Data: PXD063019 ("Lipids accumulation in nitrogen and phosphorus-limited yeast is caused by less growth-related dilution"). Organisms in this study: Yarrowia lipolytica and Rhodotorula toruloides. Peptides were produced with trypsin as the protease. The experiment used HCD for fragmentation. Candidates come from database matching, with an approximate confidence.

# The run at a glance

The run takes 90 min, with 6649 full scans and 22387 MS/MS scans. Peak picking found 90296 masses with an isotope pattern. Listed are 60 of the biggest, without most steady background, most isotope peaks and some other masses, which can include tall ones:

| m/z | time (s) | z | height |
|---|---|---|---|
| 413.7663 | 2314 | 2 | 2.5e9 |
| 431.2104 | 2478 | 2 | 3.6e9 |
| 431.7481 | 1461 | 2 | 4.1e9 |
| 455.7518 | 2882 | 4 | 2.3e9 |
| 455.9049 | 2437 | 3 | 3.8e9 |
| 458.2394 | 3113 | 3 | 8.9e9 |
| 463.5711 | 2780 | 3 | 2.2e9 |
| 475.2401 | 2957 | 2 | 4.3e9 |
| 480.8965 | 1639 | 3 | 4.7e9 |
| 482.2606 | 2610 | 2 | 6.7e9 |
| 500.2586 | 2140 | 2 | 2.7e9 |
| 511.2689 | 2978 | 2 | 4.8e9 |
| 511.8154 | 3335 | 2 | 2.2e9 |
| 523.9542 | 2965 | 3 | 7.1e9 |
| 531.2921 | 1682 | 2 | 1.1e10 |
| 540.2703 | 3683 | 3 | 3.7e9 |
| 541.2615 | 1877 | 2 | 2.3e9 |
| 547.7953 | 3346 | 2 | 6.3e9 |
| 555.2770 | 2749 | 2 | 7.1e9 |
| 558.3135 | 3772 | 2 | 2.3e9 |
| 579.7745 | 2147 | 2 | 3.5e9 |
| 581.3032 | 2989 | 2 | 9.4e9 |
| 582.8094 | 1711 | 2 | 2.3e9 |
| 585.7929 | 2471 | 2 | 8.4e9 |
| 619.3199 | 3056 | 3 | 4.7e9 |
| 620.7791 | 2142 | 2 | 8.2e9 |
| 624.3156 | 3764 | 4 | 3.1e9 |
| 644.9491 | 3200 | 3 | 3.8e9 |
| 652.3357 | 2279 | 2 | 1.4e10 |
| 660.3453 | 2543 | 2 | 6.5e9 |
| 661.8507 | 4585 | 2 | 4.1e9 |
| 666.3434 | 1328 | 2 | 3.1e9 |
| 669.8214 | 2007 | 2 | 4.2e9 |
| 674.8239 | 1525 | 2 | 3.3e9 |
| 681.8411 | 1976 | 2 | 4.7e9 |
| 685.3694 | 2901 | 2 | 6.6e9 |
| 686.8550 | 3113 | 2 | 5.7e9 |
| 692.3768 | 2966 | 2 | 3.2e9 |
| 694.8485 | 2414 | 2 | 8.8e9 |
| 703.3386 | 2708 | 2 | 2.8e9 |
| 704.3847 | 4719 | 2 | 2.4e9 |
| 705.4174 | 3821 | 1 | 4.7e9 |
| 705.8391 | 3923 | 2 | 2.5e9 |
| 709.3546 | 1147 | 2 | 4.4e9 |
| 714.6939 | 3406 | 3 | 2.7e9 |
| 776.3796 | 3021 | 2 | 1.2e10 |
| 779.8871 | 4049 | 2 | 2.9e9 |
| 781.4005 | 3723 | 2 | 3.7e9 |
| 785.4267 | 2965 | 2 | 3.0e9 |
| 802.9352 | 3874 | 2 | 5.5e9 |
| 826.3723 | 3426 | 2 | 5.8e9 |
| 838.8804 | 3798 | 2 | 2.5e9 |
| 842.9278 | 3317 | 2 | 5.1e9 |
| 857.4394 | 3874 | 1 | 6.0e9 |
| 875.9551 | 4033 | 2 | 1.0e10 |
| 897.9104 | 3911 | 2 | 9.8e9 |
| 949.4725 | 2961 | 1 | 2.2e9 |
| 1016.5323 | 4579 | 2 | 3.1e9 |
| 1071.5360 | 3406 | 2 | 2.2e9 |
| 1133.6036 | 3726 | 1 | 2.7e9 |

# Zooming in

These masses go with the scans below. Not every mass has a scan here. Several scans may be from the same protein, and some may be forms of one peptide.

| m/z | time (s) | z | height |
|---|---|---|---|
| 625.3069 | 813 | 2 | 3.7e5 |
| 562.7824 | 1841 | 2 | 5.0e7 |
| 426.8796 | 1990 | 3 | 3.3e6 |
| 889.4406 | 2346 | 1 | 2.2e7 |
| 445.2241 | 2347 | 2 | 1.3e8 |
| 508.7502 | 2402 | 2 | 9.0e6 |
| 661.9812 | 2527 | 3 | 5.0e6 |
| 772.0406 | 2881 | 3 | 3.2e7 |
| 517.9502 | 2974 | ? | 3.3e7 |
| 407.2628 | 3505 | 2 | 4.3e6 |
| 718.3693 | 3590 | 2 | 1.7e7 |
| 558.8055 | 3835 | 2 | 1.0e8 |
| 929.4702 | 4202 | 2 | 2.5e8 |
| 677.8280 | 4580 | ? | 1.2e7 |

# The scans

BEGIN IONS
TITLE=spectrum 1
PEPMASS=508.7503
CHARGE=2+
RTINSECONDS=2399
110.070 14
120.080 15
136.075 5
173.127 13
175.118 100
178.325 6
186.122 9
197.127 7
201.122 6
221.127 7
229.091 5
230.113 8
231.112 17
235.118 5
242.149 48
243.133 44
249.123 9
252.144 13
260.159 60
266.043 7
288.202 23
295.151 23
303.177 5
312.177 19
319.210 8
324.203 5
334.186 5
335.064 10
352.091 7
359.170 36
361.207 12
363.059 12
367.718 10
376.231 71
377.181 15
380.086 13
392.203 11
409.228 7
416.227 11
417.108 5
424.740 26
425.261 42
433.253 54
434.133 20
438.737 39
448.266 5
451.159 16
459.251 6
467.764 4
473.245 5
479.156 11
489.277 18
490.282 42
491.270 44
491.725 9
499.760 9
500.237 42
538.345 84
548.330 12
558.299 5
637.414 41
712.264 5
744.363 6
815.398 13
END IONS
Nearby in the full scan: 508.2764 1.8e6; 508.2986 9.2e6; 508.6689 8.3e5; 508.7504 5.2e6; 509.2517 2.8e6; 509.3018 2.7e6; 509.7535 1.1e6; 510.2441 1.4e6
Possible identities:
#1 C[+47.9847]NNVLHIR 0.90
From: Sm protein F (Rt10032_c09g3951, A0A511KKE5)
Matched peaks: 110.070 (immonium H), 175.118 (y1), 229.091 (int(NN)), 266.043 (b2), 288.202 (y2), 319.210 (y5²⁺), 352.091 (a3), 363.059 (b3-NH3), 367.718 (y6-NH3²⁺), 376.231 (y6²⁺), 380.086 (b3), 424.740 (y7-NH3²⁺), 425.261 (y3), 433.253 (y7²⁺), 451.159 (a4), 479.156 (b4), 500.237 (prec-NH3²⁺), 538.345 (y4), 637.414 (y5), 712.264 (b6-NH3)

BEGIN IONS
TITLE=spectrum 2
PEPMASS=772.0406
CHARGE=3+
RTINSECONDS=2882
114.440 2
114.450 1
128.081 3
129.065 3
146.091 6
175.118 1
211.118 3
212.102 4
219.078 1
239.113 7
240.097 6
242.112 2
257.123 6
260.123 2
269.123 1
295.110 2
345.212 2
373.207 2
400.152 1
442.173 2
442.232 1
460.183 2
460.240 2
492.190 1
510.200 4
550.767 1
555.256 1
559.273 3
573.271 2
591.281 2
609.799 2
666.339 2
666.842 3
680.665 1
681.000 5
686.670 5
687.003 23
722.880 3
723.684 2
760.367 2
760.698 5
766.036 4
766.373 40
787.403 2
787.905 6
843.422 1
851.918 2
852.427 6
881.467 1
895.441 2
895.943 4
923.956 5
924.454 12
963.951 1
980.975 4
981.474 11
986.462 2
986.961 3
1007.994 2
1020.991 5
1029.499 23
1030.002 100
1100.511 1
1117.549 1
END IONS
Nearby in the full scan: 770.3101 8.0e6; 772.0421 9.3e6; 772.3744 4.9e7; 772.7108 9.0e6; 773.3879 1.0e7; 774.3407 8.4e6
Possible identities:
#1 QQPNGSEELLTPMSETGPSRR 0.99
From: [histone H3]-trimethyl-L-lysine(4) demethylase (FGENESH: predicted gene_7.265, A0A0K3CE53)
Matched peaks: 175.118 (y1), 239.113 (b2-H2O), 240.097 (b2-NH3), 242.112 (int(GPS)), 257.123 (b2), 269.123 (int(PNG)), 550.767 (y10-NH3²⁺), 559.273 (y10²⁺), 609.799 (y11²⁺), 666.339 (y12²⁺), 666.842 (y12²⁺ isotope), 686.670 (y19³⁺), 722.880 (y13²⁺), 766.036 (prec-H2O³⁺), 766.373 (prec-NH3³⁺), 787.403 (y14²⁺), 843.422 (y15-NH3²⁺), 851.918 (y15²⁺), 895.441 (y16²⁺), 923.956 (y17²⁺), 980.975 (y18²⁺), 1020.991 (y19-NH3²⁺), 1029.499 (y19²⁺), 1100.511 (y10-NH3), 1117.549 (y10)

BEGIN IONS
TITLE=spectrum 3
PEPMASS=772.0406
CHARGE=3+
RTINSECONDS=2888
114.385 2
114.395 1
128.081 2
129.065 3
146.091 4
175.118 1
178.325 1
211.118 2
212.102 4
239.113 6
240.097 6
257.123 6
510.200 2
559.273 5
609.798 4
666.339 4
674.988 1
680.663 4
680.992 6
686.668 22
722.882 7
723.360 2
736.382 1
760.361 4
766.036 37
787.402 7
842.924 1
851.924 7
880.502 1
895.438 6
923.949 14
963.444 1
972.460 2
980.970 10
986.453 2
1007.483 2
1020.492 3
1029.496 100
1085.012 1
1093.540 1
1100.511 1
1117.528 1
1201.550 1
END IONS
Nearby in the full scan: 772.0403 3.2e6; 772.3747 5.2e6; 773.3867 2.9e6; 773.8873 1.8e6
The same precursor as scan 2 and at about the same time. Shared peaks include that scan's y13²⁺, y14²⁺, y15²⁺, y16²⁺, y17²⁺, y18²⁺, y19²⁺ and y19³⁺.
Possible identities:
#1 QQPNGSEELLTPMSETGPSRR 0.99
From: [histone H3]-trimethyl-L-lysine(4) demethylase (FGENESH: predicted gene_7.265, A0A0K3CE53)
Matched peaks: 175.118 (y1), 212.102 (int(PN)), 239.113 (b2-H2O), 240.097 (b2-NH3), 257.123 (b2), 559.273 (y10²⁺), 609.798 (y11²⁺), 666.339 (y12²⁺), 686.668 (y19³⁺), 722.882 (y13²⁺), 766.036 (prec-H2O³⁺), 787.402 (y14²⁺), 842.924 (y15-H2O²⁺), 851.924 (y15²⁺), 895.438 (y16²⁺), 923.949 (y17²⁺), 972.460 (y18-NH3²⁺), 980.970 (y18²⁺), 1020.492 (y9), 1029.496 (y19²⁺), 1085.012 (y20-NH3²⁺), 1100.511 (y10-NH3), 1117.528 (y10), 1201.550 (y11-NH3)

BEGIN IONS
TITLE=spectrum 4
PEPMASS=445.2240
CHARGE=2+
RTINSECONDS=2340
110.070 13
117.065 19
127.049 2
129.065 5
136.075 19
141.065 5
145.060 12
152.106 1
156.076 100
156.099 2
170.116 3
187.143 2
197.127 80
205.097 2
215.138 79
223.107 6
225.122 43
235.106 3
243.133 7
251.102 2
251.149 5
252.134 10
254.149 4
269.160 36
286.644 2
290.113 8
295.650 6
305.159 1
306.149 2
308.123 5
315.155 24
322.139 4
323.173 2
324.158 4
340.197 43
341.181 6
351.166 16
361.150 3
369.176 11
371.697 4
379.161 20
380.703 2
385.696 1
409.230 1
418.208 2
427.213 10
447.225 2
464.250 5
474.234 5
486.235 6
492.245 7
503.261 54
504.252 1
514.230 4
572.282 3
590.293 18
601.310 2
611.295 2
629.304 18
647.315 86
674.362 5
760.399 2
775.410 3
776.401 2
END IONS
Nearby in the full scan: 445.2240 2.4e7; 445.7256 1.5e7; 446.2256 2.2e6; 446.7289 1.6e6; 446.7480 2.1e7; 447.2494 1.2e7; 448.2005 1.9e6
Possible identities:
#1 ELGSYALH 0.99
From: Aldehyde dehydrogenase (FGENESH: predicted gene_2.122, A0A0K3C8W2)
Matched peaks: 110.070 (immonium H), 117.065 (int(GS-CO)), 127.049 (int(GS-H2O)), 136.075 (immonium Y), 145.060 (int(GS)), 156.076 (y1), 215.138 (a2), 223.107 (int(SY-CO)), 225.122 (b2-H2O), 235.106 (int(YA)), 243.133 (b2), 251.102 (int(SY)), 251.149 (y2-H2O), 252.134 (y4²⁺), 269.160 (y2), 286.644 (y5-H2O²⁺), 290.113 (int(GSY-H2O)), 295.650 (y5²⁺), 308.123 (int(GSY)), 315.155 (y6-H2O²⁺), 322.139 (int(SYA)), 324.158 (y6²⁺), 340.197 (y3), 369.176 (b4-H2O), 371.697 (y7-H2O²⁺), 379.161 (int(GSYA)), 380.703 (y7²⁺), 503.261 (y4), 572.282 (y5-H2O), 590.293 (y5), 629.304 (y6-H2O), 647.315 (y6), 760.399 (y7)

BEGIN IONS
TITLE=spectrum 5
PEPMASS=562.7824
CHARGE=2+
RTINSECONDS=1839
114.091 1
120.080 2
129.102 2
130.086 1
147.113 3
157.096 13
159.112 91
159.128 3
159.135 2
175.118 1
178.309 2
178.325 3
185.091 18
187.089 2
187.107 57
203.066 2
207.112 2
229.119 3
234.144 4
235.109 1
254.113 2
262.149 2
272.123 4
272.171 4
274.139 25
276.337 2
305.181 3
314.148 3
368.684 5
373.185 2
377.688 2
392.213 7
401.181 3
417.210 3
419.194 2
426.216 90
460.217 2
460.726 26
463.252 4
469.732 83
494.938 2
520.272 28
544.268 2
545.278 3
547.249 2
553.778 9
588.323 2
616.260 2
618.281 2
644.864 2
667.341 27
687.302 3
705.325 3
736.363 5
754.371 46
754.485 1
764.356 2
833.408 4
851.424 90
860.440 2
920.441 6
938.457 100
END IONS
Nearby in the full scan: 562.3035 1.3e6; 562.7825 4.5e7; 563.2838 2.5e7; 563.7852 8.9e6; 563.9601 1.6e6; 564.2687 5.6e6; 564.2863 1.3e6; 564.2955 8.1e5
Possible identities:
#1 SVSPSFGASASK 0.99
From: CUE domain-containing protein (FGENESH: predicted gene_7.246, A0A0K3CHN6)
Matched peaks: 120.080 (immonium F), 129.102 (y1-H2O), 130.086 (y1-NH3), 147.113 (y1), 157.096 (int(SP-CO)), 159.112 (a2), 185.091 (int(SP)), 187.107 (b2), 207.112 (int(SF-CO)), 234.144 (y2), 235.109 (int(SF)), 254.113 (int(SPS-H2O)), 272.123 (int(SPS)), 274.139 (b3), 305.181 (y3), 368.684 (y8-H2O²⁺), 377.688 (y8²⁺), 392.213 (y4), 417.210 (y9-H2O²⁺), 419.194 (int(SPSF)), 426.216 (y9²⁺), 460.217 (int(PSFGA)), 460.726 (y10-H2O²⁺), 463.252 (y5), 469.732 (y10²⁺), 520.272 (y6), 547.249 (int(PSFGAS)), 553.778 (prec-H2O²⁺), 667.341 (y7), 736.363 (y8-H2O), 754.371 (y8), 833.408 (y9-H2O), 851.424 (y9), 920.441 (y10-H2O), 938.457 (y10)

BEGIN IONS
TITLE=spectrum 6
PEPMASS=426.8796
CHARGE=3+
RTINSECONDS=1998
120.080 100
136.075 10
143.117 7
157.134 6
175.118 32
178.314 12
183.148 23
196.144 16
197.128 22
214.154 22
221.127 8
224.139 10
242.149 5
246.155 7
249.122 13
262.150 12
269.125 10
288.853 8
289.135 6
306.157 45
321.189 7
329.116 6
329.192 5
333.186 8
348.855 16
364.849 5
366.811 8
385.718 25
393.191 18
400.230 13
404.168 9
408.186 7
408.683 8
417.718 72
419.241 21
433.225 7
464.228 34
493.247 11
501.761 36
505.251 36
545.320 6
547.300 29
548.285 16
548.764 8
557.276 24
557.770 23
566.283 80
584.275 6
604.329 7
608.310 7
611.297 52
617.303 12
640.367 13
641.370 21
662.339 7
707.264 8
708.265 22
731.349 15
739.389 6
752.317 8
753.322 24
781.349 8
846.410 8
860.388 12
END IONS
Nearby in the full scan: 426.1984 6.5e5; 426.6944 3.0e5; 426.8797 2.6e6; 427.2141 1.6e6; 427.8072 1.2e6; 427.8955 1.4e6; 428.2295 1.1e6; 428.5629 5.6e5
Possible identities:
#1 FERPSNEIMR 0.99
From: RHTO0S06e01134g1_1 (RHTO0S_06e01134g, A0A061AUP8)
Matched peaks: 120.080 (immonium F), 175.118 (y1), 249.122 (a2), 289.135 (y2-NH3), 306.157 (y2), 419.241 (y3), 433.225 (b3), 493.247 (y8-NH3²⁺), 501.761 (y8²⁺), 548.285 (y4), 557.276 (y9-H2O²⁺), 557.770 (y9-NH3²⁺), 566.283 (y9²⁺), 617.303 (b5), 662.339 (y5), 731.349 (b6), 846.410 (y7), 860.388 (b7)

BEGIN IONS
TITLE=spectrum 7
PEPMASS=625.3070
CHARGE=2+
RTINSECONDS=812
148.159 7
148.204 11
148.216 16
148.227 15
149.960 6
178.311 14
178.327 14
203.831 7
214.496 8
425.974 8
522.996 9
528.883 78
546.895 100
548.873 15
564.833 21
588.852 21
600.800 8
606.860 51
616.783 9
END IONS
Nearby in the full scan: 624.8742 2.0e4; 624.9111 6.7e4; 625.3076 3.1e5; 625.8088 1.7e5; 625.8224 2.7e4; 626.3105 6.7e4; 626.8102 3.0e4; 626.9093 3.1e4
Possible identities: no reliable match

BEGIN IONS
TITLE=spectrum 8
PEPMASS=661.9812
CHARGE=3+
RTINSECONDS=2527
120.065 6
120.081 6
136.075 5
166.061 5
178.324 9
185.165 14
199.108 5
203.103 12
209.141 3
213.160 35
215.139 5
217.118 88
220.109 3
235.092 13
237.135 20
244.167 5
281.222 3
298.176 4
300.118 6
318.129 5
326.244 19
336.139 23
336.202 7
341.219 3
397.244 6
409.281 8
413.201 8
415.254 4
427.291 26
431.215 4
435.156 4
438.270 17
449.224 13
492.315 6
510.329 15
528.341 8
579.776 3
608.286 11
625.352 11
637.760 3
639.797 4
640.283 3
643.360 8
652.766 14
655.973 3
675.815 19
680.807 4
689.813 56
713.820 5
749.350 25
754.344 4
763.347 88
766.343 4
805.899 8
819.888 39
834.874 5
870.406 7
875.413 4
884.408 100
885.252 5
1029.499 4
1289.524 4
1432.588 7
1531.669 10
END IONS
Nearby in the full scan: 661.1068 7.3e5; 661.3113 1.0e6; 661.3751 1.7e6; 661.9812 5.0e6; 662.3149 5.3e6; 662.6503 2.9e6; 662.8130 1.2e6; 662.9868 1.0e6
Possible identities:
#1 VHVGGNRHGDEGYFIEPT 0.99
From: Aldehyde dehydrogenase (FGENESH: predicted gene_2.122, A0A0K3C8W2)
Matched peaks: 120.065 (y1), 120.081 (immonium F), 136.075 (immonium Y), 199.108 (y2-H2O), 209.141 (a2), 217.118 (y2), 237.135 (b2), 336.202 (b3), 449.224 (b9-NH3²⁺), 579.776 (b11²⁺), 608.286 (b12²⁺), 655.973 (prec-H2O³⁺), 680.807 (b13-H2O²⁺), 689.813 (b13²⁺), 754.344 (b14-H2O²⁺), 763.347 (b14²⁺), 819.888 (b15²⁺), 875.413 (b16-H2O²⁺), 884.408 (b16²⁺), 1029.499 (b10)

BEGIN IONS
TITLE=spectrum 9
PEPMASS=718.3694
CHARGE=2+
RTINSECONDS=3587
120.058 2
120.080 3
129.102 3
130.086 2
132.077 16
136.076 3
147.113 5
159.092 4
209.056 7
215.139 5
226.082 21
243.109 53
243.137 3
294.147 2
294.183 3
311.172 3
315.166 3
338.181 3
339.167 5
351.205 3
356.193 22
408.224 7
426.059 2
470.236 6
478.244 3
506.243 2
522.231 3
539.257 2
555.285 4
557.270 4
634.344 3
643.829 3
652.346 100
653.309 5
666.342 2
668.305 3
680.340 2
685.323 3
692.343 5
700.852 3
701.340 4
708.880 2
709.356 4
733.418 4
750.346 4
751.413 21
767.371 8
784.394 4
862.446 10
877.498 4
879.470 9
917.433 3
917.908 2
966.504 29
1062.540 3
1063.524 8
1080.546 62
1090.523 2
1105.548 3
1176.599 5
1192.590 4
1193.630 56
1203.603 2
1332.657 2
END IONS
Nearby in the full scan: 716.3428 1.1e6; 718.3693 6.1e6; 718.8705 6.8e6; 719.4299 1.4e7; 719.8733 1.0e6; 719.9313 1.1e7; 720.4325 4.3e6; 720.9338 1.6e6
Possible identities:
#1 NQLNSQVPFGGFK 0.99
From: Aldehyde dehydrogenase (FGENESH: predicted gene_2.122, A0A0K3C8W2)
Matched peaks: 120.080 (immonium F), 129.102 (y1-H2O), 130.086 (y1-NH3), 147.113 (y1), 226.082 (b2-NH3), 243.109 (b2), 294.183 (y2), 315.166 (int(LNS)), 338.181 (b3-H2O), 339.167 (b3-NH3), 351.205 (y3), 356.193 (b3), 408.224 (y4), 470.236 (b4), 506.243 (int(PFGGF)), 539.257 (b5-H2O), 557.270 (b5), 652.346 (y6), 668.305 (b6-NH3), 685.323 (b6), 751.413 (y7), 767.371 (b7-NH3), 784.394 (b7), 862.446 (y8-NH3), 879.470 (y8), 966.504 (y9), 1062.540 (y10-H2O), 1063.524 (y10-NH3), 1080.546 (y10), 1176.599 (y11-NH3), 1193.630 (y11)

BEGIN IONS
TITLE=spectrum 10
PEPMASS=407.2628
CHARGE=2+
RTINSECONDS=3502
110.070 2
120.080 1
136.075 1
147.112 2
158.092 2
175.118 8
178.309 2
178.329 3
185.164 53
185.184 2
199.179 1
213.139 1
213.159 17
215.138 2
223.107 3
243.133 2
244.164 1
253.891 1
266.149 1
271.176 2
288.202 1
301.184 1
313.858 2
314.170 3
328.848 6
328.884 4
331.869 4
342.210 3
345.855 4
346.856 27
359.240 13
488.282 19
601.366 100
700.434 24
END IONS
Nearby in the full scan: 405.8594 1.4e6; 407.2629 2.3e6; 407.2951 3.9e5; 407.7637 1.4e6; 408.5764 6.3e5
Possible identities: no confident match

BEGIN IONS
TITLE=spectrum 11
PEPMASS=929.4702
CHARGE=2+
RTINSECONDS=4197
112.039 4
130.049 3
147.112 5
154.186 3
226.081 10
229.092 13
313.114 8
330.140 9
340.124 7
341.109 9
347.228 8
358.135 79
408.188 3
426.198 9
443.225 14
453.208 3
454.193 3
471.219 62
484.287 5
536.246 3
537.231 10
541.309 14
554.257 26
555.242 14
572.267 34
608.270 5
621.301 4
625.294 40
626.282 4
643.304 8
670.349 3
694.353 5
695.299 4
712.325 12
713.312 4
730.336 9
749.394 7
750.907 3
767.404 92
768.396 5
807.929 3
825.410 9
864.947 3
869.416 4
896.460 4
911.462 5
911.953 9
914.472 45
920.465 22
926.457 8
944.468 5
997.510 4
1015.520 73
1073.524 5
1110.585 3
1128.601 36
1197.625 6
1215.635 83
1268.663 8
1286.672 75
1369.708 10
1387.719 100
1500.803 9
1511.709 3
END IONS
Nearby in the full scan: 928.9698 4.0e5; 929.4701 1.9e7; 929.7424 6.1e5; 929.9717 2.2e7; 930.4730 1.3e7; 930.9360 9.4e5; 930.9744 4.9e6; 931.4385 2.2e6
Possible identities:
#1 [+42.0106]-SNNLTASLTFPEGHSIK 0.50
#2 [+42.0106]-SNNLTASLTFPEGHSLK 0.50
These differ only by I and L, which have the same mass.
From: Aldehyde dehydrogenase (FGENESH: predicted gene_2.122, A0A0K3C8W2)
Matched peaks, assuming the first: 130.049 (b1), 147.112 (y1), 226.081 (b2-H2O), 229.092 (int(NN)), 330.140 (a3), 340.124 (b3-H2O), 341.109 (b3-NH3), 347.228 (y3), 358.135 (b3), 443.225 (a4), 453.208 (b4-H2O), 454.193 (b4-NH3), 471.219 (b4), 484.287 (y4), 541.309 (y5), 554.257 (b5-H2O), 555.242 (b5-NH3), 572.267 (b5), 621.301 (int(PEGHSI)), 625.294 (b6-H2O), 626.282 (b6-NH3), 643.304 (b6), 670.349 (y6), 712.325 (b7-H2O), 713.312 (b7-NH3), 730.336 (b7), 749.394 (y7-H2O), 750.907 (y14²⁺), 767.404 (y7), 807.929 (y15²⁺), 825.410 (b8-H2O), 864.947 (y16²⁺), 896.460 (y8-H2O), 914.472 (y8), 920.465 (prec-H2O²⁺), 926.457 (b9-H2O), 944.468 (b9), 997.510 (y9-H2O), 1015.520 (y9), 1073.524 (b10-H2O), 1110.585 (y10-H2O), 1128.601 (y10), 1197.625 (y11-H2O), 1215.635 (y11), 1268.663 (y12-H2O), 1286.672 (y12), 1369.708 (y13-H2O), 1387.719 (y13), 1500.803 (y14), 1511.709 (b14)

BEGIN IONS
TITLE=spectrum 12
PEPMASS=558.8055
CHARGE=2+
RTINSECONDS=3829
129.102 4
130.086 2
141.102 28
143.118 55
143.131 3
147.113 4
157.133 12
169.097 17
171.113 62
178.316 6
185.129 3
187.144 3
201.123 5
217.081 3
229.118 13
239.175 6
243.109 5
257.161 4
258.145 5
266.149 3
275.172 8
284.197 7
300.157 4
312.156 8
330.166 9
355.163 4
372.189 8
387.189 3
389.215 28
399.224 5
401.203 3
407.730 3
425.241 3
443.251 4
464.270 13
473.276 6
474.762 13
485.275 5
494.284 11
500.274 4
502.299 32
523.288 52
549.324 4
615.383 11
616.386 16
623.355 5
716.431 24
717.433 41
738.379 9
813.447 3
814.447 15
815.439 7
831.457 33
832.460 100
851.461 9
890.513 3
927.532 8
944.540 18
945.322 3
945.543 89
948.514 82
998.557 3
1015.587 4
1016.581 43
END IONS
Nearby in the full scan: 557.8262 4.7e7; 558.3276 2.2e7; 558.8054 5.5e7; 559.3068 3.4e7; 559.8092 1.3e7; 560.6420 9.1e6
Possible identities:
#1 APPLDFSTLR 0.75
From: [histone H3]-trimethyl-L-lysine(4) demethylase (FGENESH: predicted gene_7.265, A0A0K3CE53), if the peptide is right
Matched peaks: 141.102 (a2), 169.097 (b2), 266.149 (b3), 474.762 (y8²⁺), 523.288 (y9²⁺), 623.355 (y5), 738.379 (y6), 851.461 (y7), 948.514 (y8)

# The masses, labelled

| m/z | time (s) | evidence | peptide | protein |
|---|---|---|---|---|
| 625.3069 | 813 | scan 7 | not assigned | - |
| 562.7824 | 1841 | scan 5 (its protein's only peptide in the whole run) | SVSPSFGASASK | CUE domain-containing protein (A0A0K3CHN6) (rests on one peptide) |
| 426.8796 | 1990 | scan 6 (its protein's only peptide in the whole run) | FERPSNEIMR | RHTO0S06e01134g1_1 (A0A061AUP8) (rests on one peptide) |
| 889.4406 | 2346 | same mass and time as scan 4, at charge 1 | ELGSYALH | Aldehyde dehydrogenase (A0A0K3C8W2) |
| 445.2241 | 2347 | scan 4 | ELGSYALH | Aldehyde dehydrogenase (A0A0K3C8W2) |
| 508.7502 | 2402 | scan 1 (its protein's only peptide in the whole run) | C[+47.9847]NNVLHIR | Sm protein F (A0A511KKE5) (rests on one peptide) |
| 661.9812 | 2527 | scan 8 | VHVGGNRHGDEGYFIEPT | Aldehyde dehydrogenase (A0A0K3C8W2) |
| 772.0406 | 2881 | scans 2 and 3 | QQPNGSEELLTPMSETGPSRR | [histone H3]-trimethyl-L-lysine(4) demethylase (A0A0K3CE53) |
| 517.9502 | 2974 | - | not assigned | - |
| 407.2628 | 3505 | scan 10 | not assigned | - |
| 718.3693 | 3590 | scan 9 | NQLNSQVPFGGFK | Aldehyde dehydrogenase (A0A0K3C8W2) |
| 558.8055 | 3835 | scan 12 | APPLDFSTLR (uncertain) | [histone H3]-trimethyl-L-lysine(4) demethylase (A0A0K3CE53), if the peptide is right |
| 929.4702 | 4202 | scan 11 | [+42.0106]-SNNLTASLTFPEGHSIK (I or L uncertain) | Aldehyde dehydrogenase (A0A0K3C8W2) |
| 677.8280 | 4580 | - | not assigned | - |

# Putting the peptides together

- Scans 4, 8, 9 and 11: 4 peptides of Aldehyde dehydrogenase (FGENESH: predicted gene_2.122, A0A0K3C8W2). These scans cover residues 2-18, 369-386, 459-471 and 478-485 of its 503 residues.